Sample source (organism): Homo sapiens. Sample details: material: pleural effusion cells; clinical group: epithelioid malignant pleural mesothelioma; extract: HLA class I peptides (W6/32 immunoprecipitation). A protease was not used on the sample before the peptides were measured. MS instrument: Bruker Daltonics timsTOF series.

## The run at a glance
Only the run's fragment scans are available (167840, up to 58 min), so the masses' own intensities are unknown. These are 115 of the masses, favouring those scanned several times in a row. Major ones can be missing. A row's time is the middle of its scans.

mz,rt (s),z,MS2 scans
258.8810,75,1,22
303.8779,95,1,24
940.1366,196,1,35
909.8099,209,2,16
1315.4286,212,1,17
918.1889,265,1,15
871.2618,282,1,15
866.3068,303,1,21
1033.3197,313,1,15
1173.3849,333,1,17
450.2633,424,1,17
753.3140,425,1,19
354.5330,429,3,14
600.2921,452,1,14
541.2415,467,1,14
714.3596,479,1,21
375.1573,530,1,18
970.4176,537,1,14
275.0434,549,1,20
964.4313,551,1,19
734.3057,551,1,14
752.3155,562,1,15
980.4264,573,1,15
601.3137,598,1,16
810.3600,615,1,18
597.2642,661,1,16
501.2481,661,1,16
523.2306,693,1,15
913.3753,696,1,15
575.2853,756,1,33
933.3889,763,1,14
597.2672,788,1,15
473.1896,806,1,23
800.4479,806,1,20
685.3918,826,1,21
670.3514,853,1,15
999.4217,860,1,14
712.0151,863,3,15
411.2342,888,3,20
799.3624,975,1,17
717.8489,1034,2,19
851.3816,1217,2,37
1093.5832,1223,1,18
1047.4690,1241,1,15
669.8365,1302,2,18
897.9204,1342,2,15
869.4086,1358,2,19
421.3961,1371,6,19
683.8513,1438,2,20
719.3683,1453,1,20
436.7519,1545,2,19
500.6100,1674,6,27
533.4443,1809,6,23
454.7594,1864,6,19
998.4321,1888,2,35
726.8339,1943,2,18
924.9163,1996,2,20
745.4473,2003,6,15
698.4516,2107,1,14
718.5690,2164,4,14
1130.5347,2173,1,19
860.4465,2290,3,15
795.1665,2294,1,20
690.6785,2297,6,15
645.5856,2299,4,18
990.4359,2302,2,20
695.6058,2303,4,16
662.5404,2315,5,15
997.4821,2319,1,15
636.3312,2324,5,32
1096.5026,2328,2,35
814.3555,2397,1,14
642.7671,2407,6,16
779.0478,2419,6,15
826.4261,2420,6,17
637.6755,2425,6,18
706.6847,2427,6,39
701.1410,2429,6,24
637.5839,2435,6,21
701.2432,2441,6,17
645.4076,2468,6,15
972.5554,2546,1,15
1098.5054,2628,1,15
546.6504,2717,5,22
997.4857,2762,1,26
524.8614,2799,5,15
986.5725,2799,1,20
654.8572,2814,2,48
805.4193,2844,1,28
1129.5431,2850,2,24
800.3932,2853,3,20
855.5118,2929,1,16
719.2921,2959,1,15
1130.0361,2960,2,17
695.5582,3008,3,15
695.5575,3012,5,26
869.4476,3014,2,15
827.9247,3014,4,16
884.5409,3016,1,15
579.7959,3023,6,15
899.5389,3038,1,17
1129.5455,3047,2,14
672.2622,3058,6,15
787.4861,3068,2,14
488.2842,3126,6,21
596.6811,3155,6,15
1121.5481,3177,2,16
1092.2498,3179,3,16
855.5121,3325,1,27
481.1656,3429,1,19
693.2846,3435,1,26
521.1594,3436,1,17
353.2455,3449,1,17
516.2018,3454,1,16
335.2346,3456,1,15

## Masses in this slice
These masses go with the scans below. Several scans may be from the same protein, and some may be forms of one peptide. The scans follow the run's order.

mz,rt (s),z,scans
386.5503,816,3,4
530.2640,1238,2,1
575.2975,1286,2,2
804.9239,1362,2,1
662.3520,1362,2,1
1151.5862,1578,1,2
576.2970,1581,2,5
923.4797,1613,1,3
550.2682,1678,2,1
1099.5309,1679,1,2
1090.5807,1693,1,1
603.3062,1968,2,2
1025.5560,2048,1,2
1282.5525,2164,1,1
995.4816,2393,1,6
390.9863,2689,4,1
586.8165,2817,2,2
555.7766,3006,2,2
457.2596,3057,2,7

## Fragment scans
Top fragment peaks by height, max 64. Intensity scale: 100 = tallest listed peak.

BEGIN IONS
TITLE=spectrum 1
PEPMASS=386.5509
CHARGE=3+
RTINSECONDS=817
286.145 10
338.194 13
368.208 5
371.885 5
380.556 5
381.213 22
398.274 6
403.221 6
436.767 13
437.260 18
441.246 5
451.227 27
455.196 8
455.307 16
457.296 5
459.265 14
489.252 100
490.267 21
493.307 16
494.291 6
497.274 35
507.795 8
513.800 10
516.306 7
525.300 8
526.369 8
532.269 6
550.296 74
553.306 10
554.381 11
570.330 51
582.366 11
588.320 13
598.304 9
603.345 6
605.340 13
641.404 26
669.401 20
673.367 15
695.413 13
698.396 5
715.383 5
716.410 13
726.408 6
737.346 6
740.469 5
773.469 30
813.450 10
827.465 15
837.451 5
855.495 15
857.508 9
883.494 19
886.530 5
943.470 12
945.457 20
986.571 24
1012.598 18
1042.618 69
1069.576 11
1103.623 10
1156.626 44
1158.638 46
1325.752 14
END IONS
Candidates, best first: {"DGIRKVWQR": "firm, 99%"}
From: Arf-GAP with SH3 domain, ANK repeat and PH domain-containing protein 1 (ASAP1, Q9ULH1)
Interpreted peaks: b3 (286.145), p-H2O+++ (380.556), y6++ (436.767), int GIRK (455.307), y3 (489.252), y7++ (493.307), b5-NH3 (553.306), b5 (570.330), y4 (588.320), a6 (641.404), b6 (669.401), y5 (716.410), b7-H2O (837.451), b7 (855.495), y8 (1042.618)

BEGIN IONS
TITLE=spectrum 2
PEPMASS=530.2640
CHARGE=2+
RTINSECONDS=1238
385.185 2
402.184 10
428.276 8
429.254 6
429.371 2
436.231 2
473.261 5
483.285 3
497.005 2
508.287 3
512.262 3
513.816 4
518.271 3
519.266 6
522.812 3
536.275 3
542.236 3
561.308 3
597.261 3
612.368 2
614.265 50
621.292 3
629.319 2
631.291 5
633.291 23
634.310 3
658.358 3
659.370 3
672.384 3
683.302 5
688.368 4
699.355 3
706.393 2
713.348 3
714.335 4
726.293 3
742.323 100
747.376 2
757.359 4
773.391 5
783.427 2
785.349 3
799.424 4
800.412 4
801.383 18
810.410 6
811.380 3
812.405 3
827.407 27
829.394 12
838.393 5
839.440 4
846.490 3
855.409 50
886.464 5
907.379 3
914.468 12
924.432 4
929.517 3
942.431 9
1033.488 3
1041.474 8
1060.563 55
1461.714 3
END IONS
Candidates, best first: {"NRMPDQISV": "firm, 98%"}
From: Arf-GAP with SH3 domain, ANK repeat and PH domain-containing protein 1 (ASAP1, Q9ULH1)
Interpreted peaks: b3 (402.184), y8++ (473.261), y5 (561.308), b5-NH3 (597.261), b5 (614.265), y6 (658.358), a6 (714.335), b6 (742.323), a7 (827.407), b7-NH3 (838.393), b7 (855.409), b8-H2O (924.432), b8 (942.431)

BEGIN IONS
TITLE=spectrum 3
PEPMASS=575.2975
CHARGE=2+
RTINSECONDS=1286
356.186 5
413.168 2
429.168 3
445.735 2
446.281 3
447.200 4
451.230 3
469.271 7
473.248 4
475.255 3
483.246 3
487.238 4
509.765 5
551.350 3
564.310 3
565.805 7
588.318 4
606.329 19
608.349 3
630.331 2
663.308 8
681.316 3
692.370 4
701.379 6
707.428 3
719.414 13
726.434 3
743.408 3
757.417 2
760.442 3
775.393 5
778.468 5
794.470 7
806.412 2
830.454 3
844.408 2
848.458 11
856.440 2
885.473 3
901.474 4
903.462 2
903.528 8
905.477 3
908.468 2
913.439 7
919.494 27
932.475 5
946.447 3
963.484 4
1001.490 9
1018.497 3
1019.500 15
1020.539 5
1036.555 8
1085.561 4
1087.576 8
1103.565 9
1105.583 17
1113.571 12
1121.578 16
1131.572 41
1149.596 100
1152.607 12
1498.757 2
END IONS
Candidates, best first: {"ETAEIHLHSL": "firm, 99%"}
From: Serine/threonine-protein kinase pim-1 (PIM1, P11309)
Interpreted peaks: y3 (356.186), b4-H2O (413.168), int AEIH (451.230), y4 (469.271), y5-H2O (588.318), y5 (606.329), b6-H2O (663.308), b6 (681.316), y6 (719.414), y7-H2O (830.454), y7 (848.458), y8-H2O (901.474), b8-H2O (913.439), y8 (919.494), b9 (1018.497), y9 (1020.539), p (1149.596)

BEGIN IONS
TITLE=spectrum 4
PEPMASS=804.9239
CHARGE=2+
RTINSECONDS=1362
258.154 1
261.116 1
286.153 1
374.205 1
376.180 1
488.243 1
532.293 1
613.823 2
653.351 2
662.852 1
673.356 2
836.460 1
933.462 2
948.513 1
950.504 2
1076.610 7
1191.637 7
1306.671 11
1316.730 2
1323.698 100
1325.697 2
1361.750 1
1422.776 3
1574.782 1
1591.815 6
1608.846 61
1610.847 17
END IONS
Candidates, best first: {"WVPYINGKFKKDN": "firm, 99%"}
From: Cytochrome b-c1 complex subunit 10 (UQCR11, O14957)
Interpreted peaks: a2 (258.154), b2 (286.153), int PYI (374.205), y3 (376.180), int PYIN (488.243), y9++ (532.293), y10++ (613.823), y11-H2O++ (653.351), int PYINGK (673.356), y7 (836.460), y8-NH3 (933.462), y8 (950.504), y11-NH3 (1306.671), y11 (1323.698), b11 (1361.750), y12 (1422.776), p (1608.846)

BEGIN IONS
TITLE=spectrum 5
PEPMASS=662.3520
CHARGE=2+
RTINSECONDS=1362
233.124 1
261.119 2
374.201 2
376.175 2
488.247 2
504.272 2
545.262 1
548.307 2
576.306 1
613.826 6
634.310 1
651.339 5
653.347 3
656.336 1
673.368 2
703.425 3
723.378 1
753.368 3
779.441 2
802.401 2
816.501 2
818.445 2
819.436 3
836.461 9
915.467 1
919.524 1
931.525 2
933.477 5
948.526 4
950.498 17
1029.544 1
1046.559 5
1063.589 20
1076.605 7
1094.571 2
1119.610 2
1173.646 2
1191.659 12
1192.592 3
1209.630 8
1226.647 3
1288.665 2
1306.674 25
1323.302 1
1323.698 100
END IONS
Compared with scan 4, this peptide measures about 285.14 Da lighter. Shared peaks include scan 4's y3, y7, y8 and y10++. Shifted by that mass: scan 4's b11 to 1076.605 (b9 here).
Candidates, best first: {"PYINGKFKKDN": "firm, 99%"}
From: Cytochrome b-c1 complex subunit 10 (UQCR11, O14957)
Interpreted peaks: a2 (233.124), b2 (261.119), b3 (374.201), y3 (376.175), b4 (488.247), y4 (504.272), b5 (545.262), y10++ (613.826), y5-NH3 (634.310), y5 (651.339), p-H2O++ (653.347), b6-NH3 (656.336), b6 (673.368), y6 (779.441), b7-H2O (802.401), y7-H2O (818.445), y7-NH3 (819.436), y7 (836.461), b8-NH3 (931.525), y8-NH3 (933.477), b8 (948.526), y8 (950.498), y9-NH3 (1046.559), y9 (1063.589), b9 (1076.605), b10-H2O (1173.646), b10 (1191.659), y10-NH3 (1209.630), y10 (1226.647), p (1323.698)

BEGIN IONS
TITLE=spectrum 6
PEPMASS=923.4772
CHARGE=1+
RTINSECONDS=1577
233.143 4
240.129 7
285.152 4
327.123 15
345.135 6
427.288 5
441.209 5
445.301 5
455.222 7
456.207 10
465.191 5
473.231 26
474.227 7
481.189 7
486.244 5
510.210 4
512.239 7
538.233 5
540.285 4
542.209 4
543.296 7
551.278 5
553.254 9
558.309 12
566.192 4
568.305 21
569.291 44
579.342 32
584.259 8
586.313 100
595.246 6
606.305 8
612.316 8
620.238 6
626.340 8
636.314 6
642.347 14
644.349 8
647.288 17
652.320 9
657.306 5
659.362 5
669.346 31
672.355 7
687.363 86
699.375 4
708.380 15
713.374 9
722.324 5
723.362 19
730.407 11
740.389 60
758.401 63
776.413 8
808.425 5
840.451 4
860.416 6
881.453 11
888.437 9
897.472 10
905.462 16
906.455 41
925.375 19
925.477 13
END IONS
Candidates, best first: {"NTEKLTAF": "firm, 99%"}
From: Putative PIP5K1A and PSMD4-like protein (PIPSL, A2A3N6) (or a close relative)
Interpreted peaks: b3 (345.135), b4-H2O (455.222), b4-NH3 (456.207), b4 (473.231), b4 isotope (474.227), b5-H2O (568.305), b5-NH3 (569.291), y5 (579.342), b5 (586.313), a6 (659.362), b6-H2O (669.346), b6 (687.363), y6 (708.380), a7 (730.407), b7-H2O (740.389), b7 (758.401), p-H2O (905.462), p-NH3 (906.455)

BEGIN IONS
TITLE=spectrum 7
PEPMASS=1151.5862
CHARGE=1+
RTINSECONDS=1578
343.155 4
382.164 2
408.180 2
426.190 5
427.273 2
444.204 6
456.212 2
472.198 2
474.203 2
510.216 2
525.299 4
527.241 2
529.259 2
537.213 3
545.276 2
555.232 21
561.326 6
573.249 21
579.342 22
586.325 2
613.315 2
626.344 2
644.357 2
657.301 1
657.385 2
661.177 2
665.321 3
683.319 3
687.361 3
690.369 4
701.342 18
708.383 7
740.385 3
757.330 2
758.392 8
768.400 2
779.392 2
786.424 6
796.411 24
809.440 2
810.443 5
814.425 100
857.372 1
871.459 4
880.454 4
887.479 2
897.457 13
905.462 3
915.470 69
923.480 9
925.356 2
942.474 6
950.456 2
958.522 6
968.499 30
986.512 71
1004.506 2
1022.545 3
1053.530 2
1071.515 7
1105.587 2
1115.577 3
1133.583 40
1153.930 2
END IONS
Against scan 6, this peptide measures about 228.11 Da heavier. The peaks in common include scan 6's y5 and y6. Shifted by that mass: scan 6's b3 to 573.249 (b5 here), b4 to 701.342 (b6 here), b5 to 814.425 (b7 here), b6 to 915.470 (b8 here), b7 to 986.512 (b9 here).
Candidates, best first: {"EVNTEKLTAF": "firm, 99%"}
From: Putative PIP5K1A and PSMD4-like protein (PIPSL, A2A3N6) (or a close relative)
Interpreted peaks: b3 (343.155), b4 (444.204), b5-H2O (555.232), y5-H2O (561.326), b5 (573.249), y5 (579.342), b6-H2O (683.319), y6-H2O (690.369), b6 (701.342), y6 (708.383), a7 (786.424), b7-H2O (796.411), y7 (809.440), b7 (814.425), a8 (887.479), b8-H2O (897.457), y8-H2O (905.462), b8 (915.470), y8 (923.480), a9 (958.522), b9-H2O (968.499), b9 (986.512), y9 (1022.545), p-H2O (1133.583)

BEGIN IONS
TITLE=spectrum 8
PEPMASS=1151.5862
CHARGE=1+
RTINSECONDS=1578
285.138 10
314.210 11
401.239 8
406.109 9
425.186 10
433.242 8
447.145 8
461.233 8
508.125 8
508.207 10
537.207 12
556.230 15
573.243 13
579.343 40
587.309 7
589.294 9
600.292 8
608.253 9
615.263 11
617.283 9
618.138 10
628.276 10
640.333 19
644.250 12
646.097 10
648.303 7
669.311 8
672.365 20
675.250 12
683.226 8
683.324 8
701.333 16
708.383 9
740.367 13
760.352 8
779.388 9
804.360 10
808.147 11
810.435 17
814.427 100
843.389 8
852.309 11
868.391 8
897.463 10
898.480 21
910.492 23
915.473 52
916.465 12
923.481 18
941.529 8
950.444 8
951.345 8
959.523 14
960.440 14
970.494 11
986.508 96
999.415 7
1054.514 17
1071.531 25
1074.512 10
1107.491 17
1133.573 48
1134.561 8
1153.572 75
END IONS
Same precursor as scan 7 and at about the same time. Shared peaks include that scan's b5, b6, b7, b8, b9, y5, y6 and y8.
Candidates, best first: {"EVNTEKLTAF": "firm, 99%"}
From: Putative PIP5K1A and PSMD4-like protein (PIPSL, A2A3N6) (or a close relative)
Interpreted peaks: y4-H2O (433.242), b5-NH3 (556.230), b5 (573.243), y5 (579.343), b6-H2O (683.324), b6 (701.333), y6 (708.383), b7 (814.427), b8-H2O (897.463), b8 (915.473), b8 isotope (916.465), y8 (923.481), b9 (986.508), p-H2O (1133.573), p-NH3 (1134.561)

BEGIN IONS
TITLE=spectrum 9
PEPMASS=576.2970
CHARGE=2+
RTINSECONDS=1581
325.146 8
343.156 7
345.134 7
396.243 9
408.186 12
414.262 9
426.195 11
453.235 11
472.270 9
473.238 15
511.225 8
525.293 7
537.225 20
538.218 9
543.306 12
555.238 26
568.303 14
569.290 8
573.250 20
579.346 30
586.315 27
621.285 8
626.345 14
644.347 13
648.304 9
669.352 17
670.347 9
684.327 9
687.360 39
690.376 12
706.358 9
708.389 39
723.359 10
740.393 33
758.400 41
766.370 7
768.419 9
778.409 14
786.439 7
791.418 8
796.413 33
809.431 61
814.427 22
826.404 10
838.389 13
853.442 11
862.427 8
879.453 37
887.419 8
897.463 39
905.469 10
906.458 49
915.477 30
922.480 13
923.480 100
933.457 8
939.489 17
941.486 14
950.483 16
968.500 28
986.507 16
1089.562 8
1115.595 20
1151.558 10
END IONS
The same neutral mass as scan 7, in a different charge state and at about the same time. Shared peaks include that scan's b5, b7, b8, b9, y5, y6, y7 and y8.
Candidates, best first: {"EVNTEKLTAF": "firm, 99%"}
From: Putative PIP5K1A and PSMD4-like protein (PIPSL, A2A3N6) (or a close relative)
Interpreted peaks: b3-H2O (325.146), b3 (343.156), int NTE (345.134), int KLTA (414.262), b4-H2O (426.195), y8-H2O++ (453.235), int TEKL (472.270), int NTEK (473.238), b5-H2O (555.238), b5 (573.250), y5 (579.346), b6-NH3 (684.327), y6-H2O (690.376), y6 (708.389), a7 (786.439), y7-H2O (791.418), b7-H2O (796.413), y7 (809.431), b7 (814.427), b8-H2O (897.463), y8-H2O (905.469), y8-NH3 (906.458), b8 (915.477), y8 (923.480), b9-H2O (968.500), b9 (986.507)

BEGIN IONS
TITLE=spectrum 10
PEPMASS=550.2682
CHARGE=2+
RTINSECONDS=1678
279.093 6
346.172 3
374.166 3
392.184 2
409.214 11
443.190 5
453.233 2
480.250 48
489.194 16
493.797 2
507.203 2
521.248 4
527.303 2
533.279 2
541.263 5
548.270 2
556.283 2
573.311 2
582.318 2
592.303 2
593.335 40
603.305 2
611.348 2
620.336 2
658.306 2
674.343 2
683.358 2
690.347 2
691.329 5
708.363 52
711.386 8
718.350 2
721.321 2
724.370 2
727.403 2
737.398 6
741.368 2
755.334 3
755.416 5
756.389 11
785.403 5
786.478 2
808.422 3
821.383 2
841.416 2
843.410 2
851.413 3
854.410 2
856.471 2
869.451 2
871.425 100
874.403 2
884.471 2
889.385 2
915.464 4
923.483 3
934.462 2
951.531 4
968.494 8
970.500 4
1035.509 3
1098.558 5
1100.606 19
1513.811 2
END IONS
Candidates, best first: {"EVYDIAFSR": "firm, 99%"}
From: DDB1- and CUL4-associated factor 7 (DCAF7, P61962)
Interpreted peaks: int YD (279.093), y6-NH3++ (346.172), b3-H2O (374.166), b3 (392.184), y3 (409.214), y4 (480.250), b4-H2O (489.194), b4 (507.203), p-H2O++ (541.263), y5 (593.335), y6-H2O (690.347), b6 (691.329), y6 (708.363), y7-NH3 (854.410), y7 (871.425), y8 (970.500)

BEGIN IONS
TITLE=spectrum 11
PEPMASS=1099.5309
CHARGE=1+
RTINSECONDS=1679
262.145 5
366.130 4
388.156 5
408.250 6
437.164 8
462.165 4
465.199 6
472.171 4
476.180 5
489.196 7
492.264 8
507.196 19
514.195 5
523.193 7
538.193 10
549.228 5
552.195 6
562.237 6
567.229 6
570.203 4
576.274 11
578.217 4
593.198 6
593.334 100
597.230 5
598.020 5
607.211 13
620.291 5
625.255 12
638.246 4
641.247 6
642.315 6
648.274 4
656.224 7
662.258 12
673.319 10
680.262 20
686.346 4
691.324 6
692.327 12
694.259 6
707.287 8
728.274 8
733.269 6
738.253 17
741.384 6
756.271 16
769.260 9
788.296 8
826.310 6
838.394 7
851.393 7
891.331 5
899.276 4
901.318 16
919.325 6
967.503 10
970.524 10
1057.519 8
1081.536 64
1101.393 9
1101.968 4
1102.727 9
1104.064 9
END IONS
Same neutral mass as scan 10, at another charge and at about the same time. Shared peaks include that scan's b4, b6 and y5.
Candidates, best first: {"EVYDIAFSR": "firm, 99%"}
From: DDB1- and CUL4-associated factor 7 (DCAF7, P61962)
Interpreted peaks: y2 (262.145), b4-H2O (489.196), b4 (507.196), y5 (593.334), b5 (620.291), b6-H2O (673.319), b6 (691.324), b7 (838.394), y8 (970.524), p-H2O (1081.536)

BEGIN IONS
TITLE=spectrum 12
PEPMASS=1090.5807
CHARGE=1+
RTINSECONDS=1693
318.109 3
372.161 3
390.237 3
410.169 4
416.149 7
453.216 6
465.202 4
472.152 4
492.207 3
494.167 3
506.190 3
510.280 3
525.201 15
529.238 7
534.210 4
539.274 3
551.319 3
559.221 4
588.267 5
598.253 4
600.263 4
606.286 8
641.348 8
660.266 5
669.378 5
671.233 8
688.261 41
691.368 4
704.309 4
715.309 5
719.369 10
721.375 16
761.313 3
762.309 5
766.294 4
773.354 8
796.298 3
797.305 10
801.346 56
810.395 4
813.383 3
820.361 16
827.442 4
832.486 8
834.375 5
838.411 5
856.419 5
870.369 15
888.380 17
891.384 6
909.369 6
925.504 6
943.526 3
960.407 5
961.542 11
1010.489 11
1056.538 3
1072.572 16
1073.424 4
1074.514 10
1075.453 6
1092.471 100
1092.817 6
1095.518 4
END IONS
Candidates, best first: {"EEIIRGQVF": "good, 90%"}
From: Serine/threonine-protein kinase pim-1 (PIM1, P11309)
Interpreted peaks: b5 (641.348), y7 (832.486), b8 (925.504), y8-H2O (943.526), y8 (961.542), p-H2O (1072.572)

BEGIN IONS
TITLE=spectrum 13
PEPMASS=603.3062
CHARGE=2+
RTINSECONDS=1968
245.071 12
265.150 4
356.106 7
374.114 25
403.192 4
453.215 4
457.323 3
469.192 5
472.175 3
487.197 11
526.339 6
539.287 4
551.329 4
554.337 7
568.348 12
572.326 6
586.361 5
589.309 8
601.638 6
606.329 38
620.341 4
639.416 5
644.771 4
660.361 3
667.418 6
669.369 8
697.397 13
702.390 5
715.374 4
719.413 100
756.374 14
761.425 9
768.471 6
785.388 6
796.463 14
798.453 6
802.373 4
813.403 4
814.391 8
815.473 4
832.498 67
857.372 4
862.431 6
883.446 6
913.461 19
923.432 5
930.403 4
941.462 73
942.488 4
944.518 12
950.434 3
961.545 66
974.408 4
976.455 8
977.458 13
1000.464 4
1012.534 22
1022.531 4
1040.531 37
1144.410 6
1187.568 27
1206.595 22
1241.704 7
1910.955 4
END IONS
Relative to scan 12, the neutral mass is about 115.02 Da heavier. The peaks in common include scan 12's y7 and y8. Shifted by that mass: that scan's b5 to 756.374 (b6 here), b8 to 1040.531 (b9 here).
Candidates, best first: {"DEEIIRGQVF": "firm, 99%"}
From: Serine/threonine-protein kinase pim-1 (PIM1, P11309)
Interpreted peaks: b2 (245.071), y2 (265.150), b3-H2O (356.106), b3 (374.114), b4-H2O (469.192), b4 (487.197), y5-NH3 (589.309), y5 (606.329), y6-NH3 (702.390), y6 (719.413), b6 (756.374), b7 (813.403), y7-NH3 (815.473), y7 (832.498), a8 (913.461), b8-H2O (923.432), b8 (941.462), y8-NH3 (944.518), y8 (961.545), a9 (1012.534), b9-H2O (1022.531), b9 (1040.531)

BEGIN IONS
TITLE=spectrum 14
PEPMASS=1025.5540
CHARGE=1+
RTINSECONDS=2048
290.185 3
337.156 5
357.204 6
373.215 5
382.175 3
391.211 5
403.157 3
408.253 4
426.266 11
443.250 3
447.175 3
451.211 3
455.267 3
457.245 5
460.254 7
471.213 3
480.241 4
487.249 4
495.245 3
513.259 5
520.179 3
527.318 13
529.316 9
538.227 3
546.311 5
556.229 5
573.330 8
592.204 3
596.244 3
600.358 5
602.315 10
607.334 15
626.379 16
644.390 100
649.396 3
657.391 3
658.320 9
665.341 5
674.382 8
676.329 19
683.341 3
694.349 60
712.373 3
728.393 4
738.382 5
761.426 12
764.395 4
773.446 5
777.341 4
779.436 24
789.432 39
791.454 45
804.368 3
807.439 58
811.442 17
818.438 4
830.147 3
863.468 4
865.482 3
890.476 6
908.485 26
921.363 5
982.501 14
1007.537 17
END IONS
Candidates, best first: {"YAFPKSITV": "firm, 99%"}
From: Monocarboxylate transporter 1 (SLC16A1, P53985)
Interpreted peaks: b3 (382.175), int PKSI (426.266), int FPKS (460.254), int PKSIT (527.318), y5-H2O (529.316), b5 (607.334), y6-H2O (626.379), y6 (644.390), b6-H2O (676.329), b6 (694.349), y7-H2O (773.446), a7 (779.436), b7-H2O (789.432), y7 (791.454), b7 (807.439), b8-H2O (890.476), b8 (908.485), p-H2O (1007.537)

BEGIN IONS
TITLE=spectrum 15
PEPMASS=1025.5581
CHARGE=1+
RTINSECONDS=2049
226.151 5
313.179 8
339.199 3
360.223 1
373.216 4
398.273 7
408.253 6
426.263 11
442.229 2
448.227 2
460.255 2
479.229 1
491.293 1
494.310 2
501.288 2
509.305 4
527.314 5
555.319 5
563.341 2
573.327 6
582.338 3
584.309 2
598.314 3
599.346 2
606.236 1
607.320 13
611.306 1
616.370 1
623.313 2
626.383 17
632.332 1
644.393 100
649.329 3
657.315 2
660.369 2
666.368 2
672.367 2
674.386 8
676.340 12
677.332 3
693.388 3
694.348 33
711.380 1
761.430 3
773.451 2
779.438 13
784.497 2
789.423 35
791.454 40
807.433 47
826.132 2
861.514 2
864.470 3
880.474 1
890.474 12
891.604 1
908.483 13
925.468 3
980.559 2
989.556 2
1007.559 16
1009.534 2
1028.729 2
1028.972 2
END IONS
The same precursor as scan 14 and at about the same time. The peaks in common include scan 14's b5, b6, b7, b8, y6 and y7.
Candidates, best first: {"YAFPKSITV": "firm, 99%"}
From: Monocarboxylate transporter 1 (SLC16A1, P53985)
Interpreted peaks: int PK (226.151), int PKS (313.179), int FPK (373.216), int PKSI (426.263), int FPKS (460.255), b4 (479.229), int PKSIT (527.314), b5 (607.320), y6-H2O (626.383), y6 (644.393), b6-H2O (676.340), b6-NH3 (677.332), b6 (694.348), y7-H2O (773.451), a7 (779.438), b7-H2O (789.423), y7 (791.454), b7 (807.433), a8 (880.474), b8-H2O (890.474), b8 (908.483), p-H2O (1007.559)

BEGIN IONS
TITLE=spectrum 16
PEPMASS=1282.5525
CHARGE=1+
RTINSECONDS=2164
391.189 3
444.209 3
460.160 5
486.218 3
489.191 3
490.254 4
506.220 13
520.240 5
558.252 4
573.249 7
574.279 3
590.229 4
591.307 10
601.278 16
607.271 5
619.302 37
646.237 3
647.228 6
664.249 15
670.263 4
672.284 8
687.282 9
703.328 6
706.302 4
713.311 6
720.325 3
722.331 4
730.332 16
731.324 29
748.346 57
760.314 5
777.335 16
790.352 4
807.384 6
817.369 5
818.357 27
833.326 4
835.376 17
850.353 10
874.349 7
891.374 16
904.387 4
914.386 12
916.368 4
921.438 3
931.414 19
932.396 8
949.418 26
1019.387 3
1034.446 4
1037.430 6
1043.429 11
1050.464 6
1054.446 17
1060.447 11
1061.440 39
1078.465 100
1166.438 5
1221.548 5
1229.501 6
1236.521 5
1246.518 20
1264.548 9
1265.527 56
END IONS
Candidates, best first: {"EVYNLESNEW": "firm, 99%"}
From: Influenza virus NS1A-binding protein (IVNS1ABP, Q9Y6Y0)
Interpreted peaks: int YNL (391.189), int NLES (444.209), int ESNE (460.160), int VYNL (490.254), b4 (506.220), int YNLE (520.240), a5 (591.307), b5 (619.302), y5-H2O (646.237), y5-NH3 (647.228), y5 (664.249), b6-H2O (730.332), b6-NH3 (731.324), b6 (748.346), y6-NH3 (760.314), y6 (777.335), a7 (807.384), b7-H2O (817.369), b7-NH3 (818.357), b7 (835.376), y7-NH3 (874.349), y7 (891.374), b8-H2O (931.414), b8-NH3 (932.396), b8 (949.418), a9 (1050.464), y8 (1054.446), b9-H2O (1060.447), b9-NH3 (1061.440), b9 (1078.465), p-H2O (1264.548), p-NH3 (1265.527)

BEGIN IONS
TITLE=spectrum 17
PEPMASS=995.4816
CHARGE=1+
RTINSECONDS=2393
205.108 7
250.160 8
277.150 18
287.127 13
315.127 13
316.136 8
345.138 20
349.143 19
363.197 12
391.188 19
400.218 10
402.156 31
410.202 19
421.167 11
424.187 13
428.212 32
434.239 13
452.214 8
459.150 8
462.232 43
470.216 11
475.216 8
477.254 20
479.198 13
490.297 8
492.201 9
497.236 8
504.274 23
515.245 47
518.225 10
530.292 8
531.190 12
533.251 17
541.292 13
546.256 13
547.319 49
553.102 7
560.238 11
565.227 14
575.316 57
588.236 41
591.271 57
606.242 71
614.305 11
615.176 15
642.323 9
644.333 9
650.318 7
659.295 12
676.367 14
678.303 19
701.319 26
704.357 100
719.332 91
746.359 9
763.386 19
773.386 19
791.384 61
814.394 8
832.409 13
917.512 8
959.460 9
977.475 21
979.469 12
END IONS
Candidates, best first: {"YIIGGAESW": "firm, 99%"}
From: Influenza virus NS1A-binding protein (IVNS1ABP, Q9Y6Y0)
Interpreted peaks: b2 (277.150), int GGAE (315.127), int GAES (345.138), y3 (421.167), y4 (492.201), b5 (504.274), a6 (547.319), b6 (575.316), y6-H2O (588.236), y6 (606.242), a7 (676.367), y7-H2O (701.319), b7 (704.357), y7 (719.332), a8 (763.386), b8-H2O (773.386), b8 (791.384), y8-H2O (814.394), y8 (832.409), p-H2O (977.475)

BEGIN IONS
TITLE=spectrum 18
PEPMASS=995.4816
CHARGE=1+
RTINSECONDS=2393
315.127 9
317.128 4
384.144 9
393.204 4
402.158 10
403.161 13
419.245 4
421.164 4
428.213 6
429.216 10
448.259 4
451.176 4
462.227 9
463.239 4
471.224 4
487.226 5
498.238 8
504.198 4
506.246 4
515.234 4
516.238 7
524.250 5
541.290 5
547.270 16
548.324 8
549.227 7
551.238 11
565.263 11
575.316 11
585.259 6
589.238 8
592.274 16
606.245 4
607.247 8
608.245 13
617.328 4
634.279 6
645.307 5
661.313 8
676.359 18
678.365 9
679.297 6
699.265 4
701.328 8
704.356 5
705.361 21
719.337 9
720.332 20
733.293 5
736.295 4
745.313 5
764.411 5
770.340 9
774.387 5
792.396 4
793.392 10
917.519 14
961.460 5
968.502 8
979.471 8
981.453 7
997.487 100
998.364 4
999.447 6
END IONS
The same precursor as scan 17 and at about the same time. The peaks in common include scan 17's b6, b7, y3, y6 and y7.
Candidates, best first: {"YIIGGAESW": "good, 90%"}
From: Influenza virus NS1A-binding protein (IVNS1ABP, Q9Y6Y0)
Interpreted peaks: y3-H2O (403.161), y3 (421.164), y5 (549.227), b6 (575.316), y6 (606.245), a7 (676.359), y7-H2O (701.328), b7 (704.356), y7 (719.337)

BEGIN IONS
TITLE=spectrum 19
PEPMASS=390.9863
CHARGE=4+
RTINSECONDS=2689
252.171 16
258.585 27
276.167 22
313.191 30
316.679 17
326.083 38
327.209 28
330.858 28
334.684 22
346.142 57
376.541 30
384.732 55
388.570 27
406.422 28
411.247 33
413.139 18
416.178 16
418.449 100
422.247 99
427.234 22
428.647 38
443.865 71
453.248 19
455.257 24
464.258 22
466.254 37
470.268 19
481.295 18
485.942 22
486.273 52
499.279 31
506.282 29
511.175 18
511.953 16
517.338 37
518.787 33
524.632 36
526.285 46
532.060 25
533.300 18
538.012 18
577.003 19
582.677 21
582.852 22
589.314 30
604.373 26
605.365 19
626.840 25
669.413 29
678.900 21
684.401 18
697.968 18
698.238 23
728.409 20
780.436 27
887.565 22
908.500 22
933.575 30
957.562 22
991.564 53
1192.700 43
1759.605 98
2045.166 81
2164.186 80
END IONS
Candidates, best first: unidentified

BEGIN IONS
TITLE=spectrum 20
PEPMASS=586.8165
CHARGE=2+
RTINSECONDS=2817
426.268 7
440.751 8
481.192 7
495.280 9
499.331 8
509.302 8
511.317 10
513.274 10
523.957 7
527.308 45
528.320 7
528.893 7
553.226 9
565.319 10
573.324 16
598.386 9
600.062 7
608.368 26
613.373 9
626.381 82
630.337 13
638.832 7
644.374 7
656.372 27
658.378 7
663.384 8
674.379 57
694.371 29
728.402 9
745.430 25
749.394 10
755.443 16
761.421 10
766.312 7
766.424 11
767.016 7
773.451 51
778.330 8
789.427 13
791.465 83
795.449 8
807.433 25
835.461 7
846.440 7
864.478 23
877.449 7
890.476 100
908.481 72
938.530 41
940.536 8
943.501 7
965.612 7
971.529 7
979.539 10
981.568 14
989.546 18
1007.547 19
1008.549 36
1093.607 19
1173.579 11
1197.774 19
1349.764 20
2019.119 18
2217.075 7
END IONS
Relative to scan 15, the neutral mass is about 147.07 Da heavier. Shared peaks include scan 15's b7 and b8. Moved by the same mass: that scan's y6 to 791.465 (y7 here), y7 to 938.530 (y8 here).
Candidates, best first: {"YAFPKSITVF": "firm, 99%"}
From: Monocarboxylate transporter 1 (SLC16A1, P53985)
Interpreted peaks: int PKSI (426.268), b9-H2O++ (495.280), int PKSIT (527.308), int PKSIT isotope (528.320), int PKSITV (626.381), y7-H2O (773.451), b7-H2O (789.427), y7 (791.465), b7 (807.433), b8-H2O (890.476), b8 (908.481), y8 (938.530), b9-H2O (989.546), b9 (1007.547)

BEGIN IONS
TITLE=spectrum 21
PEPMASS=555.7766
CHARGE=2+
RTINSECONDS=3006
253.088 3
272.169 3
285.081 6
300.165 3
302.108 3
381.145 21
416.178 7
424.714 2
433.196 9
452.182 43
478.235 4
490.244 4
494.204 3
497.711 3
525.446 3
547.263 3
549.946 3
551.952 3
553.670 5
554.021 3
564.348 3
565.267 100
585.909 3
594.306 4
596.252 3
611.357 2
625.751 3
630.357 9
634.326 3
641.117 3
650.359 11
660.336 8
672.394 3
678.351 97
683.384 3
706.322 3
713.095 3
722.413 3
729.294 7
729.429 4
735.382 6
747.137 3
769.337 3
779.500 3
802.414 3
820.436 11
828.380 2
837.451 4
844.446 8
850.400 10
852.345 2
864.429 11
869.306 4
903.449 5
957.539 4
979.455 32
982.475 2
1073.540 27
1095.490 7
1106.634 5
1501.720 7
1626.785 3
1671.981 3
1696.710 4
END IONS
Candidates, best first: {"DHQALIWDI": "firm, 99%"}
From: DDB1- and CUL4-associated factor 7 (DCAF7, P61962)
Interpreted peaks: b2 (253.088), int IW-CO (272.169), int IW (300.165), int WD (302.108), b3 (381.145), y3 (433.196), b4 (452.182), b8++ (490.244), p-NH3++ (547.263), b5 (565.267), a6 (650.359), b6-H2O (660.336), b6 (678.351), b7 (864.429), b8 (979.455)

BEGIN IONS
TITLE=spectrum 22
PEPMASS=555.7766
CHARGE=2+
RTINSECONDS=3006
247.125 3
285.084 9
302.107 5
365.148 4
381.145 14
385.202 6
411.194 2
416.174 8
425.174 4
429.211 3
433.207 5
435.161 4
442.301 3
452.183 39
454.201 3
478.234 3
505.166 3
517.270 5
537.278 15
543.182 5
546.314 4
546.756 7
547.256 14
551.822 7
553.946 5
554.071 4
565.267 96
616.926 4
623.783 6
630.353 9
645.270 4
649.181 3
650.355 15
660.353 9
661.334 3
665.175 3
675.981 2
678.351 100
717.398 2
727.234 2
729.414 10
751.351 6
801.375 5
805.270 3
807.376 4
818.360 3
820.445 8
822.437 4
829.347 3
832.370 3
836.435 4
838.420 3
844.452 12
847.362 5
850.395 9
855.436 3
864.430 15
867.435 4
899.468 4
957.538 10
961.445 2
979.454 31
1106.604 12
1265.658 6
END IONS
Same precursor as scan 21 and at about the same time. Recurring here: that scan's b3, b4, b5, b6, b7, b8 and y3.
Candidates, best first: {"DHQALIWDI": "firm, 99%"}
From: DDB1- and CUL4-associated factor 7 (DCAF7, P61962)
Interpreted peaks: y2 (247.125), int WD (302.107), b3 (381.145), y3 (433.207), b4-NH3 (435.161), b4 (452.183), a5 (537.278), p-NH3++ (547.256), b5 (565.267), a6 (650.355), b6-H2O (660.353), b6-NH3 (661.334), b6 (678.351), a7 (836.435), b7 (864.430), b8-H2O (961.445), b8 (979.454)

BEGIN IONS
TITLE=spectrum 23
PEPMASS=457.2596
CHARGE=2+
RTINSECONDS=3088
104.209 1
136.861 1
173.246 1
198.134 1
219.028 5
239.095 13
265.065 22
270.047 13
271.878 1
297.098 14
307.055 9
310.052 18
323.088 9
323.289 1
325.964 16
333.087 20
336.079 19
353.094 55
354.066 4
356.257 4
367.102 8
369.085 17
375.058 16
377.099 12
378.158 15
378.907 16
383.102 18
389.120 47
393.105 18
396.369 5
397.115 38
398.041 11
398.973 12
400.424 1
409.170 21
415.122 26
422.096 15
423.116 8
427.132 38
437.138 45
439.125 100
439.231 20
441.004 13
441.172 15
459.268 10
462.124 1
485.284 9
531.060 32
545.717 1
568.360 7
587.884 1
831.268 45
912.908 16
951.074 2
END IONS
Candidates, best first: no confident match

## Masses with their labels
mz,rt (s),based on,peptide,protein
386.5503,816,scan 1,DGIRKVWQR,ASAP1
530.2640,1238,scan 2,NRMPDQISV,ASAP1
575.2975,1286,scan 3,ETAEIHLHSL,PIM1
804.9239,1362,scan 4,WVPYINGKFKKDN,UQCR11
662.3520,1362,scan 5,PYINGKFKKDN,UQCR11
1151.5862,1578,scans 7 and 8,EVNTEKLTAF,PIPSL (or a close relative)
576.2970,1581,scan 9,EVNTEKLTAF,PIPSL (or a close relative)
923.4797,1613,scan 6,NTEKLTAF,PIPSL (or a close relative)
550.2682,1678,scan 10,EVYDIAFSR,DCAF7
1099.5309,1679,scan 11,EVYDIAFSR,DCAF7
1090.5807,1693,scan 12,EEIIRGQVF,PIM1
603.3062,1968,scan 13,DEEIIRGQVF,PIM1
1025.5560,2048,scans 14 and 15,YAFPKSITV,SLC16A1
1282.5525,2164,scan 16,EVYNLESNEW,IVNS1ABP
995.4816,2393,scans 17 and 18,YIIGGAESW,IVNS1ABP
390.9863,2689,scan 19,unknown,-
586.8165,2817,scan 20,YAFPKSITVF,SLC16A1
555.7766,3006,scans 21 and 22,DHQALIWDI,DCAF7
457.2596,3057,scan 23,unknown,-

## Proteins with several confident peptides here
- Scans 1 and 2: 2 peptides of Arf-GAP with SH3 domain, ANK repeat and PH domain-containing protein 1 (ASAP1, Q9ULH1). These scans cover residues 19-27 and 336-344 of its 1129 residues.
- Scans 3, 12 and 13: 3 peptides of Serine/threonine-protein kinase pim-1 (PIM1, P11309). These scans cover residues 245-254 and 298-307 of its 313 residues.
- Scans 4 and 5: 2 peptides of Cytochrome b-c1 complex subunit 10 (UQCR11, O14957). These scans cover residues 44-56 of its 56 residues.
- Scans 6, 7, 8 and 9: 2 peptides of Putative PIP5K1A and PSMD4-like protein (PIPSL, A2A3N6). These scans cover residues 632-641 of its 862 residues. Each could also come from a close relative.
- Scans 10, 11, 21 and 22: 2 peptides of DDB1- and CUL4-associated factor 7 (DCAF7, P61962). These scans cover residues 176-184 and 288-296 of its 342 residues.
- Scans 14, 15 and 20: 2 peptides of Monocarboxylate transporter 1 (SLC16A1, P53985). These scans cover residues 34-43 of its 500 residues.
- Scans 16, 17 and 18: 2 peptides of Influenza virus NS1A-binding protein (IVNS1ABP, Q9Y6Y0). These scans cover residues 515-523 and 624-633 of its 642 residues.